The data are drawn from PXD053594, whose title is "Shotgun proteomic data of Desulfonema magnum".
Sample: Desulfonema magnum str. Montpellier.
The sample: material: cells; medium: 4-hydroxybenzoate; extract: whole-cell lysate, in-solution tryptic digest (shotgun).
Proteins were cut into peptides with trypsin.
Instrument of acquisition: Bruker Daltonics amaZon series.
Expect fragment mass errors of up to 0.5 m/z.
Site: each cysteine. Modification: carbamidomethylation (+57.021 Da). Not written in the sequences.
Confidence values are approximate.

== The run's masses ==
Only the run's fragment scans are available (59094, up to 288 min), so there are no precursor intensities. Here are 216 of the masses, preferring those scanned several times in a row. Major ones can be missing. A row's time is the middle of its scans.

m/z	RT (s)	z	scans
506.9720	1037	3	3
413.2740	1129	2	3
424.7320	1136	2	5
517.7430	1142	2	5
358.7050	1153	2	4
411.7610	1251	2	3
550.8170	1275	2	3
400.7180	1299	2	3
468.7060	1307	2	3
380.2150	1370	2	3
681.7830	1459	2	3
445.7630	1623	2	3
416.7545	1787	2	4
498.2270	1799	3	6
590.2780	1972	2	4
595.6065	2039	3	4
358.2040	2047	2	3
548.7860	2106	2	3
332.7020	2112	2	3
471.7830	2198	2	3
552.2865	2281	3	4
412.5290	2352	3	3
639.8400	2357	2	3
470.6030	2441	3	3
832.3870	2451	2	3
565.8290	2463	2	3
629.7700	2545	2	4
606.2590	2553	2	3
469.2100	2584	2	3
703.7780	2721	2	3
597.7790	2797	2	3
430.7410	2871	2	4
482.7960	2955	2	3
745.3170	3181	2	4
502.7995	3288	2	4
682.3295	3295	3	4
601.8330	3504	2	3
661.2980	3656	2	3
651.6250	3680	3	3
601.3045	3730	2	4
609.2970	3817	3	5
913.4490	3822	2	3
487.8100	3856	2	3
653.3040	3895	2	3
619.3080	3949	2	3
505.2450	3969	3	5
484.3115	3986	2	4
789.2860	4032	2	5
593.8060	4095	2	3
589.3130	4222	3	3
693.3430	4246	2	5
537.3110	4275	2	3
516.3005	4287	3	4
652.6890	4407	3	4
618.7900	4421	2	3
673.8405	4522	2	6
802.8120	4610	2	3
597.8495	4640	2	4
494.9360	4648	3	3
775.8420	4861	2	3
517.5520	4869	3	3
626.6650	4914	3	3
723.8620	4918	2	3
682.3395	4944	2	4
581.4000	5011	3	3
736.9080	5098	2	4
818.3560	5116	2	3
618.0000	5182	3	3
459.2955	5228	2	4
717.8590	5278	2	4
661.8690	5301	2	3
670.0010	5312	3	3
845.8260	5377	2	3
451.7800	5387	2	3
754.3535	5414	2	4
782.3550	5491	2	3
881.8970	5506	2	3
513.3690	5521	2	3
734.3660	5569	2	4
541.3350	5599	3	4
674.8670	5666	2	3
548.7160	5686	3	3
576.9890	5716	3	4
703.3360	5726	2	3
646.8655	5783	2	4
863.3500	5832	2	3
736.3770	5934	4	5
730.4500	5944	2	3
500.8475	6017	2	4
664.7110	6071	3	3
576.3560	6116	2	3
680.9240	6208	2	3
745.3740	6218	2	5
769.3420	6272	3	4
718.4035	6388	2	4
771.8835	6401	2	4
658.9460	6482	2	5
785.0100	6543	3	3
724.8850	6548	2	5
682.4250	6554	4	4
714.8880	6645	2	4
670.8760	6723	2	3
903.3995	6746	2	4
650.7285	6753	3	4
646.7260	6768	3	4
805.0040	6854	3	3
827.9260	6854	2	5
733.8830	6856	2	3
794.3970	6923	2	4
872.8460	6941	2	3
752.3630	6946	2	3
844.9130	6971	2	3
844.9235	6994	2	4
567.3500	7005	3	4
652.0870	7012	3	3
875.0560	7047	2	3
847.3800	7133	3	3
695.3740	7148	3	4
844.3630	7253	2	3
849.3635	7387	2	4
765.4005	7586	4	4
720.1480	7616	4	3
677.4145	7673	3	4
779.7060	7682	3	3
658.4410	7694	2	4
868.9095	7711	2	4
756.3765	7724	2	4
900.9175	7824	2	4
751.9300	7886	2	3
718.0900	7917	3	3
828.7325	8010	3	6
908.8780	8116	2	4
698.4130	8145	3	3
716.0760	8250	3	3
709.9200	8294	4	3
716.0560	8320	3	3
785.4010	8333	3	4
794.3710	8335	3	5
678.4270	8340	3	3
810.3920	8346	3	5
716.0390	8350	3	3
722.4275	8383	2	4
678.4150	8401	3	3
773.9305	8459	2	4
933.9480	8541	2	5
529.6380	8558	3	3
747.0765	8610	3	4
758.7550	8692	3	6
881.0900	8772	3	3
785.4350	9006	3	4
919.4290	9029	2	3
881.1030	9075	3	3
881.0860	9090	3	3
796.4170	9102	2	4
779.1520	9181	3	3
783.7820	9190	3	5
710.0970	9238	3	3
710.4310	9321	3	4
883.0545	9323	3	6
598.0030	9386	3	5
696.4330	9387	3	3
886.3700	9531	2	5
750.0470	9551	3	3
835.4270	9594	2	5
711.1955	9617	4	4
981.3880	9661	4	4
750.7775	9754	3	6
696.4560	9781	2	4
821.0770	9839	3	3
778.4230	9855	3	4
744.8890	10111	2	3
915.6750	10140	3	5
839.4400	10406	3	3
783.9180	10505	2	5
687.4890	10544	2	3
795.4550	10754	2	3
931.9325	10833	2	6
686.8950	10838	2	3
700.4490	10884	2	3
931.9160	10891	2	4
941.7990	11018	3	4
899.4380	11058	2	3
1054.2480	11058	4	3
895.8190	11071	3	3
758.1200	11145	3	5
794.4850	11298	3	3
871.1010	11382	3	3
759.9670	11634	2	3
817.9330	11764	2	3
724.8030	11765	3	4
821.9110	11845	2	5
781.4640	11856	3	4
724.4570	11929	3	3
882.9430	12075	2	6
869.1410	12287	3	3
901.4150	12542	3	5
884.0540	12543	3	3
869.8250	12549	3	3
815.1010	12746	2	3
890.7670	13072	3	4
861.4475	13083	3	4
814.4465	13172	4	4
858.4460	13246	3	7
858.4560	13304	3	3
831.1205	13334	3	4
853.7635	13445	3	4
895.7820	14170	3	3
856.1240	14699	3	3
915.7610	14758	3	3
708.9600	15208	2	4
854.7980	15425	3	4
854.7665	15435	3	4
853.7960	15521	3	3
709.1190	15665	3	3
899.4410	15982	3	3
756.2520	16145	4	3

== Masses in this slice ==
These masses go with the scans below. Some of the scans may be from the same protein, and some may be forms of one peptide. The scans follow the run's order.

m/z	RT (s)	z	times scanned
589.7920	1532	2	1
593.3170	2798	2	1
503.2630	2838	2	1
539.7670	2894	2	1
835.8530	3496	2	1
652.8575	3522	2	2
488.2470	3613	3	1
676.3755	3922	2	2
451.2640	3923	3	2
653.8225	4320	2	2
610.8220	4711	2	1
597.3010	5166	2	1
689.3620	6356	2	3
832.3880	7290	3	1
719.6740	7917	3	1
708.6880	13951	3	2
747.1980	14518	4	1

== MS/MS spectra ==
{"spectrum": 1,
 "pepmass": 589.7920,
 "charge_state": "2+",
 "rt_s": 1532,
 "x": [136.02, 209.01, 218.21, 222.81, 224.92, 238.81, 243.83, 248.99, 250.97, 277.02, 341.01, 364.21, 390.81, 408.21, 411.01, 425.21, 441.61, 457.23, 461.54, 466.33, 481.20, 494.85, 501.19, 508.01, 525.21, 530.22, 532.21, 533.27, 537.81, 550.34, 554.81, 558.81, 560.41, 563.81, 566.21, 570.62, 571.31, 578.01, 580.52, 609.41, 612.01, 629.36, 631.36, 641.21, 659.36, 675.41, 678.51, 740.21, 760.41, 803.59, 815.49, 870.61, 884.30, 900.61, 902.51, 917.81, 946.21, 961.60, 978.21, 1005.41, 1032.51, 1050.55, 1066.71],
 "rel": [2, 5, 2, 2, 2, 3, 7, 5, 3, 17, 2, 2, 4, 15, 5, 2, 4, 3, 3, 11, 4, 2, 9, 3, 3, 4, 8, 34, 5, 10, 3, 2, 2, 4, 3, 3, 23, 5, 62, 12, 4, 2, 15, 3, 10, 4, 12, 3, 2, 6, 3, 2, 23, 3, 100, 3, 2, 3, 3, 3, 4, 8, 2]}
Possible peptides:
* IYSHQQGFAK, 99%
Protein: Bifunctional chorismate mutase/prephenate dehydratase (pheA, A0A975BM27)
Fragment assignments:
136.02,immonium Y
218.21,y(2)
277.02,b(2)
364.21,b(3)
501.19,b(4)
533.27,y(9)(2+)
550.34,y(5)
580.52,precursor-18(2+)
629.36,b(5)
678.51,y(6)
815.49,y(7)
902.51,y(8)
961.60,b(8)
1032.51,b(9)

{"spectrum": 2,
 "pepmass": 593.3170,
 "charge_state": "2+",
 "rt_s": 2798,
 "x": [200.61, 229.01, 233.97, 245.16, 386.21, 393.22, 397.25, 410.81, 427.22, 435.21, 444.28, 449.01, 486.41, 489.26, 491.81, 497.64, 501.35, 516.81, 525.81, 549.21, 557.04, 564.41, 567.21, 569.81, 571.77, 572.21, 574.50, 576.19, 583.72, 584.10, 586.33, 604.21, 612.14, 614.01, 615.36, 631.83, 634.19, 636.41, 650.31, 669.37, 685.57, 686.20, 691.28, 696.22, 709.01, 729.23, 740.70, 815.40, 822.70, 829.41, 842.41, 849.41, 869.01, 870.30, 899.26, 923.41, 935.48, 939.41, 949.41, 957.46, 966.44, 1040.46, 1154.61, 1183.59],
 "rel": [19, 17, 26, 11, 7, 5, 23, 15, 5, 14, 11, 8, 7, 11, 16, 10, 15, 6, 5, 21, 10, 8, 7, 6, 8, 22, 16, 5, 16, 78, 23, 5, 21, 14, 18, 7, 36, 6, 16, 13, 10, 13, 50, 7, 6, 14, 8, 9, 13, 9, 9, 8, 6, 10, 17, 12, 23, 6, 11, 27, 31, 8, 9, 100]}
Possible peptides:
* VEDLNNGPISK, 98%
Protein: Bifunctional chorismate mutase/prephenate dehydratase (pheA, A0A975BM27)
Fragment assignments:
229.01,b(2)
233.97,y(2)
427.22,y(4)-17
444.28,y(4)
501.35,y(5)
584.10,precursor-18(2+)
615.36,y(6)
729.23,y(7)
842.41,y(8)
935.48,b(9)-17
939.41,y(9)-18
957.46,y(9)

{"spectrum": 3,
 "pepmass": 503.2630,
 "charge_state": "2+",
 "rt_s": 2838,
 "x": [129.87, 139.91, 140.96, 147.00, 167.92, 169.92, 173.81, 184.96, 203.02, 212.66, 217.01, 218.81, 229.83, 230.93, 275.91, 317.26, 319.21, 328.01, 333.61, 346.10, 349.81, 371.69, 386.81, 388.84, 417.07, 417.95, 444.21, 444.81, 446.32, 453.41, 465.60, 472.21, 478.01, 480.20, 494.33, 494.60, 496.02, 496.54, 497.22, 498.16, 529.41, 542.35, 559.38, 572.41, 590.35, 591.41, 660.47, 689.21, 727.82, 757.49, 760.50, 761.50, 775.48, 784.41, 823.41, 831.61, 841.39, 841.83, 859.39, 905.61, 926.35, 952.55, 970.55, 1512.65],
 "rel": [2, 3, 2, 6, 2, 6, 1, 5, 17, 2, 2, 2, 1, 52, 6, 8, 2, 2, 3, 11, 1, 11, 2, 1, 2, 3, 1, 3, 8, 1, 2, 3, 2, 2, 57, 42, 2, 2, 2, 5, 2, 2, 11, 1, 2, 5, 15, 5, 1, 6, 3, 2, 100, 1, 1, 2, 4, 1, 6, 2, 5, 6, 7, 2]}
Possible peptides:
* TEDTLEGIK, 99%
Protein: Enoyl-CoA hydratase/isomerase (dnm_055580, A0A975GQ43)
Fragment assignments:
147.00,y(1)
203.02,a(2)
230.93,b(2)
317.26,y(3)
328.01,b(3)-18
346.10,b(3)
446.32,y(4)
494.33,precursor-18(2+)
559.38,y(5)
660.47,y(6)
689.21,b(6)
757.49,y(7)-18
775.48,y(7)
841.39,b(8)-18
859.39,b(8)

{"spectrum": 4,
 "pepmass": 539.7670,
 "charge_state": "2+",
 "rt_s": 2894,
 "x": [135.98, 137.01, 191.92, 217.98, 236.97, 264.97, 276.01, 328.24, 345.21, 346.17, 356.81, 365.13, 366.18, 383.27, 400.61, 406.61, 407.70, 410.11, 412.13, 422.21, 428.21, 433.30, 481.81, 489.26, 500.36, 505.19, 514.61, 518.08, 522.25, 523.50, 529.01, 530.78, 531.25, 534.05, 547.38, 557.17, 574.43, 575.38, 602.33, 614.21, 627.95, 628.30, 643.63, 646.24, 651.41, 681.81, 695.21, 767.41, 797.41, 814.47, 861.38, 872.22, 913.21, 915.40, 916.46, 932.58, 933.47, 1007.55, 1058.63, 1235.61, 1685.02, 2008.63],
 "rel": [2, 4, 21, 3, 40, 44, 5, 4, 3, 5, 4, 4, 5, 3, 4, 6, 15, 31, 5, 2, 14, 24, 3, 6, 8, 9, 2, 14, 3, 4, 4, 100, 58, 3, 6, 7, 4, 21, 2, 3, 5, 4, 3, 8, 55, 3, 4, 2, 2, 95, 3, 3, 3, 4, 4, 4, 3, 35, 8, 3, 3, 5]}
Possible peptides:
* YTYFASQAK, 99%
Protein: Rubrerythrin (rbr2, A0A975BWH1)
Fragment assignments:
236.97,a(2)
264.97,b(2)
328.24,y(3)-18
346.17,y(3)
407.70,y(7)(2+)
410.11,b(3)-18
428.21,b(3)
433.30,y(4)
530.78,precursor-18(2+)
547.38,a(4)
557.17,b(4)-18
575.38,b(4)
628.30,b(5)-18
646.24,b(5)
651.41,y(6)
797.41,y(7)-17
814.47,y(7)
861.38,b(7)
932.58,b(8)

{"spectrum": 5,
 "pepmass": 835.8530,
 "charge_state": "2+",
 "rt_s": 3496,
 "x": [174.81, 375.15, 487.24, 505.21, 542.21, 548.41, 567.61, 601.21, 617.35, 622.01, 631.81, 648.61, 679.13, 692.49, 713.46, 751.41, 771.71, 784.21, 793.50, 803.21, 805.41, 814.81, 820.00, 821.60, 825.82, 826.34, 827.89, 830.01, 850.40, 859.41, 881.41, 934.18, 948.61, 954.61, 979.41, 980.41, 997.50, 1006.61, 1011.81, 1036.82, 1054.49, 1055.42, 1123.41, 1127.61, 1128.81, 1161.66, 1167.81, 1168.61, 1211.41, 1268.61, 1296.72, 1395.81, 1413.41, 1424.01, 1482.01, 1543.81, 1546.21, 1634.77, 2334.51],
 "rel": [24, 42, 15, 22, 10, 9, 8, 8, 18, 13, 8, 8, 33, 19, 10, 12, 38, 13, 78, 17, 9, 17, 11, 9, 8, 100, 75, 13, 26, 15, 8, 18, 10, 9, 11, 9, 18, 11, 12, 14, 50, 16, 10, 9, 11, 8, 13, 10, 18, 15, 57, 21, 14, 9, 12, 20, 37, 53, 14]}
Possible peptides:
* KMDELGFGNCTNER, 99%
Protein: succinate dehydrogenase (sdhB1, A0A975GP49)
Fragment assignments:
375.15,b(3)
487.24,b(4)-17
617.35,b(5)
679.13,y(5)
771.71,y(13)(2+)
793.50,y(6)
821.60,b(7)
850.40,y(7)
979.41,y(8)-18
997.50,y(8)
1054.49,y(9)
1055.42,y(9) iso1
1167.81,y(10)
1168.61,y(10) iso1
1296.72,y(11)

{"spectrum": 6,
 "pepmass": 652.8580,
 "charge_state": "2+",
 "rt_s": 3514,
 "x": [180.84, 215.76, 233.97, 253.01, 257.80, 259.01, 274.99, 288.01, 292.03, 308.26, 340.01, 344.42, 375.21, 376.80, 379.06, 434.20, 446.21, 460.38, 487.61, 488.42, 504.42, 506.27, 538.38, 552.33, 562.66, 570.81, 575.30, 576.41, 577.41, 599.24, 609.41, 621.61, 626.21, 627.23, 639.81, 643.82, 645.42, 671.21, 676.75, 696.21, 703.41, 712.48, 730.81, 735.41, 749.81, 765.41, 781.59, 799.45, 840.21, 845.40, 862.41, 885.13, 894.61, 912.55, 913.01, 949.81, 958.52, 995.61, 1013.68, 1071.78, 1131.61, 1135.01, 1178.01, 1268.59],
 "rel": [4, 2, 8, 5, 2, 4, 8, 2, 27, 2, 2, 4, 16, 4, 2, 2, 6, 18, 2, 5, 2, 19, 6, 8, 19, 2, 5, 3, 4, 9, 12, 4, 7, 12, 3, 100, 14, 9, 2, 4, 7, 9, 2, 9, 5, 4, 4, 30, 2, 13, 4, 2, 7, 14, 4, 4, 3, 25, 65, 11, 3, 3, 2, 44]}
Possible peptides:
* YQTISHDLLSK, 99%
Protein: Bifunctional chorismate mutase/prephenate dehydratase (pheA, A0A975BM27)
Fragment assignments:
274.99,b(2)-17
292.03,b(2)
375.21,b(3)-18
460.38,y(4)
488.42,b(4)-18
506.27,b(4)
643.82,precursor-18(2+)
712.48,y(6)
781.59,y(7)-18
799.45,y(7)
845.40,b(7)
894.61,y(8)-18
912.55,y(8)
958.52,b(8)
995.61,y(9)-18
1013.68,y(9)

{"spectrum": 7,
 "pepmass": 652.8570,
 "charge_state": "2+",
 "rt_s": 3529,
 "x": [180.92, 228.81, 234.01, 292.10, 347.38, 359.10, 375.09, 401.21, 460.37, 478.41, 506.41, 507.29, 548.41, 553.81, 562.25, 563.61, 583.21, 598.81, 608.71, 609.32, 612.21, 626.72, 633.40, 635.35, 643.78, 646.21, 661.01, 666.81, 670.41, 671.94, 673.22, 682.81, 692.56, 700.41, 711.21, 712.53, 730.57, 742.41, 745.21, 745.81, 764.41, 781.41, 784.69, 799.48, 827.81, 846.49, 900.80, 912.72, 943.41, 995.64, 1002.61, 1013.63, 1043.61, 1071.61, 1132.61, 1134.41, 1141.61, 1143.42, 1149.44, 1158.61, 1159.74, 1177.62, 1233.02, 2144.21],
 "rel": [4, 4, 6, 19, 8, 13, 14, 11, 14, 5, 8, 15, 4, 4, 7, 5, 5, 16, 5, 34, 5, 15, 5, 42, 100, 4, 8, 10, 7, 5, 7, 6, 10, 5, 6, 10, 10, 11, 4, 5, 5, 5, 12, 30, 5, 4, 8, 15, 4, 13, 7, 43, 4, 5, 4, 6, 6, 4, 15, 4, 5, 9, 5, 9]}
Same precursor as scan 6 and at about the same time. Recurring here: scan 6's b(2), b(4), y(4), y(6), y(7), y(8) and y(9).
Possible peptides:
* YQTISHDLLSK, 99%
Protein: Bifunctional chorismate mutase/prephenate dehydratase (pheA, A0A975BM27)
Fragment assignments:
234.01,y(2)
292.10,b(2)
347.38,y(3)
375.09,b(3)-18
460.37,y(4)
478.41,a(4)
506.41,b(4)
507.29,y(9)(2+)
643.78,precursor-18(2+)
712.53,y(6)
730.57,b(6)
781.41,y(7)-18
799.48,y(7)
912.72,y(8)
995.64,y(9)-18
1013.63,y(9)
1043.61,a(9)
1071.61,b(9)
1158.61,b(10)

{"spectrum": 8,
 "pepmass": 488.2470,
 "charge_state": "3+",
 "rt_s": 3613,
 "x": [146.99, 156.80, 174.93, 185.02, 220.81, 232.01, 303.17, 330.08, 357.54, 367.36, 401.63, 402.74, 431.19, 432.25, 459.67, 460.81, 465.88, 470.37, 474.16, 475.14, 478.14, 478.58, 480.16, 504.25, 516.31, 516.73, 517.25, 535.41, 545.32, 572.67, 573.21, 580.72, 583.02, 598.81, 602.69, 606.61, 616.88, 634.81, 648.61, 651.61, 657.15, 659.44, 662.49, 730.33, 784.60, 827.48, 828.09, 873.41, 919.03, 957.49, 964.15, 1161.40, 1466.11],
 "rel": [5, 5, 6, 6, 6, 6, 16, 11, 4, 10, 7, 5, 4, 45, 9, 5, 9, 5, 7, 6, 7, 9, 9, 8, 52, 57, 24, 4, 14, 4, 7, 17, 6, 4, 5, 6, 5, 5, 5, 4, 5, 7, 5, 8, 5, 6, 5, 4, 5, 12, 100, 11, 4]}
Possible peptides:
* RYNDLAANIEAGR, 99%
Protein: Rubrerythrin (rbr2, A0A975BWH1)
Fragment assignments:
232.01,y(2)
303.17,y(3)
330.08,y(6)(2+)
367.36,b(6)(2+)
432.25,y(4)
459.67,b(8)(2+)
516.73,b(9)(2+)
545.32,y(5)
580.72,b(10)(2+)
659.44,y(6)
730.33,y(7)

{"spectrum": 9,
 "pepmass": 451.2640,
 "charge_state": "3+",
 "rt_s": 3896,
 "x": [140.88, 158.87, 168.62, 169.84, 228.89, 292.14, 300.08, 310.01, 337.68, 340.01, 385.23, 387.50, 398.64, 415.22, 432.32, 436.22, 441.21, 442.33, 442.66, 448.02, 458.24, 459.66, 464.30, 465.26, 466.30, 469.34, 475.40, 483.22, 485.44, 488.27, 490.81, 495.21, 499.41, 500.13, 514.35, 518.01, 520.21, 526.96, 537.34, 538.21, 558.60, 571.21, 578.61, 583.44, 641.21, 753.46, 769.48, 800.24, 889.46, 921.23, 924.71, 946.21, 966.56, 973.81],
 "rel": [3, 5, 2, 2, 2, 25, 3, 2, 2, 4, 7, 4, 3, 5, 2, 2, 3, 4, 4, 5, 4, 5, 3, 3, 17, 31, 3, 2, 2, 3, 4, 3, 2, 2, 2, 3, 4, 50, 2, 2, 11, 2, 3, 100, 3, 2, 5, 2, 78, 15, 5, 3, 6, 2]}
Possible peptides:
* GEIDPEKPVLVR, 90%
Protein: Riboflavin biosynthesis protein RibBA (ribBA, A0A975BJ47)
Fragment assignments:
292.14,y(5)(2+)
300.08,b(3)
385.23,b(7)(2+)
415.22,b(4)
469.34,y(8)(2+)
526.96,y(9)(2+)
583.44,y(5)
641.21,b(6)
769.48,b(7)

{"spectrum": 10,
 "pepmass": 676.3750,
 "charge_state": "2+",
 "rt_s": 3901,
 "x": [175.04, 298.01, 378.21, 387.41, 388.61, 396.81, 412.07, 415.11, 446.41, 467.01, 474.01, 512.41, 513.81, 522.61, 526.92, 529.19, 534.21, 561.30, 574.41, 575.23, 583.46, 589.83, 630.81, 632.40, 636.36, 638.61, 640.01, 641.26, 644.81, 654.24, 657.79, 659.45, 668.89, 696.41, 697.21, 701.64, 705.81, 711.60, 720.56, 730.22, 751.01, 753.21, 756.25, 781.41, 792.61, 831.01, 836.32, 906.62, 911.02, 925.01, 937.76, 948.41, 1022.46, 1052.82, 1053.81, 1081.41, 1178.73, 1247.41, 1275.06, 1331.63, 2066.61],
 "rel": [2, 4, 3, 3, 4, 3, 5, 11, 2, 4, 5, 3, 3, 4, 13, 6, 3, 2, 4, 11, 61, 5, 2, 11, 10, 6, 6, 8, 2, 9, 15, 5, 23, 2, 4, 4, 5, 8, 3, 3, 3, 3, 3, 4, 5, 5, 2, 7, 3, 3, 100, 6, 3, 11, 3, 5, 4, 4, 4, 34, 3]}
Same neutral mass as scan 9, at another charge and at about the same time. The peaks in common include that scan's b(4), b(6), y(5) and y(9)(2+).
Possible peptides:
* GEIDPEKPVLVR, 99%
Protein: Riboflavin biosynthesis protein RibBA (ribBA, A0A975BJ47)
Fragment assignments:
175.04,y(1)
387.41,y(3)
415.11,b(4)
512.41,b(5)
526.92,y(9)(2+)
583.46,y(5)
641.26,b(6)
711.60,y(6)
937.76,y(8)
948.41,b(9)-17
1052.82,y(9)
1053.81,y(9) iso1

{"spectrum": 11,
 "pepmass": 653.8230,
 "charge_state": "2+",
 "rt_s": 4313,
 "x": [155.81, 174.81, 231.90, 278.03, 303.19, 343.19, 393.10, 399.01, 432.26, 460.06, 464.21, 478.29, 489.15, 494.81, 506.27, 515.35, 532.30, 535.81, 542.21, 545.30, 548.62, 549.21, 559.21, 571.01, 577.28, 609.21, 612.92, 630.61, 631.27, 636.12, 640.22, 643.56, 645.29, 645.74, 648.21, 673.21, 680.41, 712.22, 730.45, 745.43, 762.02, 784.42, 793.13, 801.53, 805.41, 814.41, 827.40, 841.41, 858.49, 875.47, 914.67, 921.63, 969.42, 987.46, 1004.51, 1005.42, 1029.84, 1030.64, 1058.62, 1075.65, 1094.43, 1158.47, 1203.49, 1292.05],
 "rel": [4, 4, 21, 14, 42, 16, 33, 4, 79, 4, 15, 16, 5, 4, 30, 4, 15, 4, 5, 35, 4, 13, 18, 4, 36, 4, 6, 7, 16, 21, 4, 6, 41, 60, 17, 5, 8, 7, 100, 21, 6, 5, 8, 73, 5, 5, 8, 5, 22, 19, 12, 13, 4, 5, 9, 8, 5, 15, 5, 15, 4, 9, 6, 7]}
Relative to scan 8, this peptide measures about 156.09 Da lighter. Recurring here: that scan's y(3), y(4), y(5) and y(7).
Possible peptides:
* YNDLAANIEAGR, 99%
Protein: Rubrerythrin (rbr2, A0A975BWH1)
Fragment assignments:
278.03,b(2)
303.19,y(3)
393.10,b(3)
432.26,y(4)
478.29,a(4)
489.15,b(4)-17
506.27,b(4)
515.35,y(10)(2+)
545.30,y(5)
549.21,a(5)
559.21,b(5)-18
577.28,b(5)
631.27,b(6)-17
645.29,precursor-18(2+)
645.74,precursor-17(2+)
648.21,b(6)
730.45,y(7)
745.43,b(7)-17
784.42,y(8)-17
801.53,y(8)
858.49,b(8)-17
875.47,b(8)
914.67,y(9)
987.46,b(9)-17
1004.51,b(9)
1058.62,b(10)-17
1075.65,b(10)

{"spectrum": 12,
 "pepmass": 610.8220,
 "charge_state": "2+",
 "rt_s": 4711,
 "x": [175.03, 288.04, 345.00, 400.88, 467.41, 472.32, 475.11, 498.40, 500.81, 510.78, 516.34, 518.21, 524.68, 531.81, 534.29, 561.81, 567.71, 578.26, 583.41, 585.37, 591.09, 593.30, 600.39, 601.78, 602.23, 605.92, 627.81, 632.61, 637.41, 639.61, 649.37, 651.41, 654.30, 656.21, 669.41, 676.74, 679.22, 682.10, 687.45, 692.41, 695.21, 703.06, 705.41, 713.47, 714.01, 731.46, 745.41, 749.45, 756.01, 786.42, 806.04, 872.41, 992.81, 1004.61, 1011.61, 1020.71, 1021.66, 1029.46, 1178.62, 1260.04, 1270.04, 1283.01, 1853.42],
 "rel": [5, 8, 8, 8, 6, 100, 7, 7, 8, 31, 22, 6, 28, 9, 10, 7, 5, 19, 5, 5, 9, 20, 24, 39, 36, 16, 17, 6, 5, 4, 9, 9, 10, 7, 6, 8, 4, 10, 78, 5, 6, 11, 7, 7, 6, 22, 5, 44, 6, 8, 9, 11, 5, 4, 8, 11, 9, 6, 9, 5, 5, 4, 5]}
Possible peptides:
* TVSFVSQPSIR, 99%
Protein: Bifunctional chorismate mutase/prephenate dehydratase (pheA, A0A975BM27)
Fragment assignments:
175.03,y(1)
467.41,y(8)(2+)
472.32,y(4)
510.78,y(9)(2+)
516.34,b(5)-18
534.29,b(5)
583.41,y(5)-17
593.30,a(6)
600.39,y(5)
601.78,precursor-18(2+)
669.41,y(6)-18
687.45,y(6)
731.46,b(7)-18
749.45,b(7)
786.42,y(7)
1020.71,y(9)
1029.46,b(10)-17

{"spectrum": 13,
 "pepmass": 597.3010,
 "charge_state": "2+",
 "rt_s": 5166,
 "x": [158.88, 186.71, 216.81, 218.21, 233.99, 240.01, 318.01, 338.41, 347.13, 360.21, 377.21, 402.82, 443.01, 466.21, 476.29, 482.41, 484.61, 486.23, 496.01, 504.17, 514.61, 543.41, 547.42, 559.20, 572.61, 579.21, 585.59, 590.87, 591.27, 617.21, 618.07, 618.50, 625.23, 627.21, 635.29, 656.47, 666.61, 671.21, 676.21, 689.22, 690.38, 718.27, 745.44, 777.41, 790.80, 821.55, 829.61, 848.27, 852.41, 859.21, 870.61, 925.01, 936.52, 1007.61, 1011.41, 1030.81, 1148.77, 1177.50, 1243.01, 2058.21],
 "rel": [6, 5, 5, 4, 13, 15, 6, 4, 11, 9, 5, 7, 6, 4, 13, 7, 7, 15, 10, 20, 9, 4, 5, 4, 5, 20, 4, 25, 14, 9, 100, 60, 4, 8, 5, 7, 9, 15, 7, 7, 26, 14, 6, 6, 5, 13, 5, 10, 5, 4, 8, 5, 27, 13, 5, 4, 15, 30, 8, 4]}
Possible peptides:
* DAADMTLEISK, 99%
Protein: DUF8180 domain-containing protein (dnm_082040, A0A975GSK5)
Fragment assignments:
158.88,a(2)
233.99,y(2)
240.01,b(3)-18
347.13,y(3)
476.29,y(4)
486.23,b(5)-18
504.17,b(5)
690.38,y(6)
718.27,b(7)
821.55,y(7)
936.52,y(8)
1007.61,y(9)

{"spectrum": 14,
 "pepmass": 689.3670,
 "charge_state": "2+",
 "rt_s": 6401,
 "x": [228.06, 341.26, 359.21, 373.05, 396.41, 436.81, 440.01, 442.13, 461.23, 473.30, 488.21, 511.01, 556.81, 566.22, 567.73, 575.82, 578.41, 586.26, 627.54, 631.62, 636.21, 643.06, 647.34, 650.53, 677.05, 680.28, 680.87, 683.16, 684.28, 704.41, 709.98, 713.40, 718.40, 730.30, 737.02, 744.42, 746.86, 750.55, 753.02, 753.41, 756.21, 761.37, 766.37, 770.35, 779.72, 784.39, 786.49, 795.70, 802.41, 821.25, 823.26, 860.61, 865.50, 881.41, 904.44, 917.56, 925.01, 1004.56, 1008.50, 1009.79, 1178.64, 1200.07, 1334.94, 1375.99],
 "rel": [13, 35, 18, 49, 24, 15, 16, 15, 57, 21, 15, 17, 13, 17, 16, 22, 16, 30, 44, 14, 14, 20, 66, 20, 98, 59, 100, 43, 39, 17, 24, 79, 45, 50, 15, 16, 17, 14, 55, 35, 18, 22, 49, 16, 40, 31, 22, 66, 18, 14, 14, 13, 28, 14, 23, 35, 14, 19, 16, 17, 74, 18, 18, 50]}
Possible peptides:
* NLLTAFAGESQAR, 99%
Protein: Rubrerythrin (rbr2, A0A975BWH1)
Fragment assignments:
341.26,b(3)
461.23,y(4)
575.82,y(11)(2+)
647.34,y(6)
680.28,precursor-18(2+)
713.40,b(7)-18
718.40,y(7)
865.50,y(8)
917.56,b(9)
1004.56,b(10)

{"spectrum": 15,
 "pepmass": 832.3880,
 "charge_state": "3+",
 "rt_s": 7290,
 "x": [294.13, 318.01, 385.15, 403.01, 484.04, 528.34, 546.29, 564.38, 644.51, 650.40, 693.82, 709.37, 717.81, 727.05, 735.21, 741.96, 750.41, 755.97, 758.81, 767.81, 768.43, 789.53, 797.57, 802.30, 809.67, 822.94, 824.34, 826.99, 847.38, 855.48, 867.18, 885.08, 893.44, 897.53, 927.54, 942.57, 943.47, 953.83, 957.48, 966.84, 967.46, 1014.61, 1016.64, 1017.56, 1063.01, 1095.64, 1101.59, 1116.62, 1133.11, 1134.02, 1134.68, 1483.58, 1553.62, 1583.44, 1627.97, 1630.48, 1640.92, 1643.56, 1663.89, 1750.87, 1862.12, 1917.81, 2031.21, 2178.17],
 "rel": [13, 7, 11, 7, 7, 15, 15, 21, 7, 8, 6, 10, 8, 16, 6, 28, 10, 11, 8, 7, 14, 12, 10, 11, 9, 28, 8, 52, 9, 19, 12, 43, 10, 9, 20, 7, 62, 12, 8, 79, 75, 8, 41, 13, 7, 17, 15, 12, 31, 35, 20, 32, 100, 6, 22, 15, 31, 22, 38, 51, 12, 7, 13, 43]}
Possible peptides:
* TESFVYQSAPEISIPTAHAGDFK, 99%
Protein: Riboflavin biosynthesis protein RibBA (ribBA, A0A975BJ47)
Fragment assignments:
294.13,y(2)
318.01,b(3)
546.29,b(5)-18
564.38,b(5)
693.82,y(13)(2+)
709.37,b(6)-18
727.05,y(20)(3+)
741.96,y(14)(2+)
755.97,y(21)(3+)
767.81,b(14)-18(2+)
855.48,b(7)
867.18,b(16)-18(2+)
885.08,y(17)(2+)
942.57,b(8)
943.47,y(9)
957.48,y(18)-18(2+)
966.84,y(18)(2+)
1101.59,b(21)(2+)
1133.11,y(21)(2+)
1640.92,y(16)
1750.87,b(16)
2031.21,y(19)
2178.17,y(20)

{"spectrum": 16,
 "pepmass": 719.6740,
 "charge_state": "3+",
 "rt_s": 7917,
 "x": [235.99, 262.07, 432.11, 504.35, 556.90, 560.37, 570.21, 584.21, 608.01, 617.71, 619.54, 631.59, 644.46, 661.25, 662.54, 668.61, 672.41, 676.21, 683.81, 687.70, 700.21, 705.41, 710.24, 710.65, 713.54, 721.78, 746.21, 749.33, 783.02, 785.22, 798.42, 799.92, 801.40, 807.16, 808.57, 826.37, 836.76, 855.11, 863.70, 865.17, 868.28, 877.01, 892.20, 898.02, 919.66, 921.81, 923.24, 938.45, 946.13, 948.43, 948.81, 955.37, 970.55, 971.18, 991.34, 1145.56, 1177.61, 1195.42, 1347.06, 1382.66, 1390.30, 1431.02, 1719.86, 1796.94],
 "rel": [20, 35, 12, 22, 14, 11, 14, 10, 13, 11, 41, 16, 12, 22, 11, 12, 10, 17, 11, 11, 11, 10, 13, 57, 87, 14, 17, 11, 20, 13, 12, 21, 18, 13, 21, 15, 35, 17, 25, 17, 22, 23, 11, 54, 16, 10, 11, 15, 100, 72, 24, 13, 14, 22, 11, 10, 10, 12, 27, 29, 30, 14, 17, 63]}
Possible peptides:
* SLGFVSQTVAEDDFTQAVDK, 99%
Protein: Enoyl-CoA hydratase/isomerase (dnm_055580, A0A975GQ43)
Fragment assignments:
262.07,y(2)
432.11,y(4)
504.35,b(5)
560.37,y(5)
584.21,y(10)(2+)
617.71,b(12)(2+)
619.54,y(11)(2+)
644.46,y(6)-17
661.25,y(6)
713.54,precursor-18(3+)
749.33,b(14)(2+)
808.57,y(7)
863.70,b(16)(2+)
877.01,y(16)(2+)
919.66,b(9)
948.43,b(18)(2+)
1796.94,b(17)

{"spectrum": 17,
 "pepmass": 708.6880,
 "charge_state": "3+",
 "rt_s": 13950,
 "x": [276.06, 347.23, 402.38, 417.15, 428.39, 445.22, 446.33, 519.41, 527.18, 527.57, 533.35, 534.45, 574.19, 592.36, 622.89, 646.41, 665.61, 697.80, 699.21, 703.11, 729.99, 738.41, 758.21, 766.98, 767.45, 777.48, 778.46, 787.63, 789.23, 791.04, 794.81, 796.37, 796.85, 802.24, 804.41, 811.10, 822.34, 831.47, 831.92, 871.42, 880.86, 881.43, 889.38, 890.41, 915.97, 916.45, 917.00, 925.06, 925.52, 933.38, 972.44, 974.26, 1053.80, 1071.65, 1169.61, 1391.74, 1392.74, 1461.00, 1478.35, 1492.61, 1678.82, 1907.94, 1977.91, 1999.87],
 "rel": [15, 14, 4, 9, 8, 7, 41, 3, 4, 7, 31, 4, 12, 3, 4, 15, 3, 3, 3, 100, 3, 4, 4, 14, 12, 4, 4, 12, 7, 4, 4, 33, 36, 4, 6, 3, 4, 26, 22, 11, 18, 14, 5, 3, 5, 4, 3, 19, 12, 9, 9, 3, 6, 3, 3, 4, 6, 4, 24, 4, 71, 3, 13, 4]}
Possible peptides:
* EEGFEPIAVVFEMISVAEK, 99%
Protein: Rubrerythrin (rbr2, A0A975BWH1)
Fragment assignments:
276.06,y(2)
347.23,y(3)
445.22,b(4)-18
446.33,y(4)
533.35,y(5)
534.45,y(5) iso1
574.19,b(5)-18
592.36,b(5)
646.41,y(6)
703.11,precursor-18(3+)
766.98,y(14)(2+)
777.48,y(7)
787.63,b(14)-18(2+)
796.85,b(14)(2+)
802.24,b(7)
831.47,y(15)(2+)
880.86,b(16)-18(2+) or b(16)-17(2+)
915.97,b(17)-18(2+)
933.38,y(17)(2+)
972.44,b(9)
1071.65,b(10)
1678.82,b(15)
1977.91,b(18)

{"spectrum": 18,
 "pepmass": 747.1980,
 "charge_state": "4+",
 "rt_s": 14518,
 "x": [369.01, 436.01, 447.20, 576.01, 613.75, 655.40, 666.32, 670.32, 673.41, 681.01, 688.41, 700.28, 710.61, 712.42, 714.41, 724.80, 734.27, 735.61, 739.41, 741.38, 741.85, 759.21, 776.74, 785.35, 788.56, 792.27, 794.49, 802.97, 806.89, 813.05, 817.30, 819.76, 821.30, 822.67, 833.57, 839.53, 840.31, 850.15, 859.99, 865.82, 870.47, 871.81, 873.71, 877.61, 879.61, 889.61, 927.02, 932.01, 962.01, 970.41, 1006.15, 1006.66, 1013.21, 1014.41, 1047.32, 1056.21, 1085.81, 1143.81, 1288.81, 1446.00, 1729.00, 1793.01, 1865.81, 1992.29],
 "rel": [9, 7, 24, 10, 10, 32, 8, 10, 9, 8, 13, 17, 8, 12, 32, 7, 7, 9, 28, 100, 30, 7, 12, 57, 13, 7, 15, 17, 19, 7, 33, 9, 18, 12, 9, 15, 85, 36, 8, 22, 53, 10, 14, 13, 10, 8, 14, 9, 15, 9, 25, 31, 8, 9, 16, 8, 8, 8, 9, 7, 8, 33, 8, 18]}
Possible peptides: not identified

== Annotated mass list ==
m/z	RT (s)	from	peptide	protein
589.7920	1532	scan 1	IYSHQQGFAK	pheA
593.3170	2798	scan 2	VEDLNNGPISK	pheA
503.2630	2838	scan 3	TEDTLEGIK	Enoyl-CoA hydratase/isomerase (A0A975GQ43)
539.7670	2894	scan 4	YTYFASQAK	rbr2
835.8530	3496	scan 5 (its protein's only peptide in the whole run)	KMDELGFGNCTNER	sdhB1 (rests on one peptide)
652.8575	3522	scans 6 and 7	YQTISHDLLSK	pheA
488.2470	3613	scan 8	RYNDLAANIEAGR	rbr2
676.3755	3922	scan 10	GEIDPEKPVLVR	ribBA
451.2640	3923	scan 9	GEIDPEKPVLVR	ribBA
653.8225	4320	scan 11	YNDLAANIEAGR	rbr2
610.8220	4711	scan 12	TVSFVSQPSIR	pheA
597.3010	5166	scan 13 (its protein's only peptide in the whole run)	DAADMTLEISK	DUF8180 domain-containing protein (A0A975GSK5) (rests on one peptide)
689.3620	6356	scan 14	NLLTAFAGESQAR	rbr2
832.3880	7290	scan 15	TESFVYQSAPEISIPTAHAGDFK	ribBA
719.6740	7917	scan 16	SLGFVSQTVAEDDFTQAVDK	Enoyl-CoA hydratase/isomerase (A0A975GQ43)
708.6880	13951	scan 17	EEGFEPIAVVFEMISVAEK	rbr2
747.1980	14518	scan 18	unassigned	-

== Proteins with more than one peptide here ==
- Scans 1, 2, 6, 7 and 12: 4 peptides of Bifunctional chorismate mutase/prephenate dehydratase (pheA, A0A975BM27). These scans cover residues 72-82, 126-136, 181-191 and 201-210 of its 373 residues.
- Scans 3 and 16: 2 peptides of Enoyl-CoA hydratase/isomerase (dnm_055580, A0A975GQ43). These scans cover residues 170-189 and 235-243 of its 256 residues.
- Scans 4, 8, 11, 14 and 17: 5 peptides of Rubrerythrin (rbr2, A0A975BWH1). These scans cover residues 12-24, 27-35, 111-129 and 134-146 of its 191 residues.
- Scans 9, 10 and 15: 2 peptides of Riboflavin biosynthesis protein RibBA (ribBA, A0A975BJ47). These scans cover residues 202-224 and 243-254 of its 405 residues.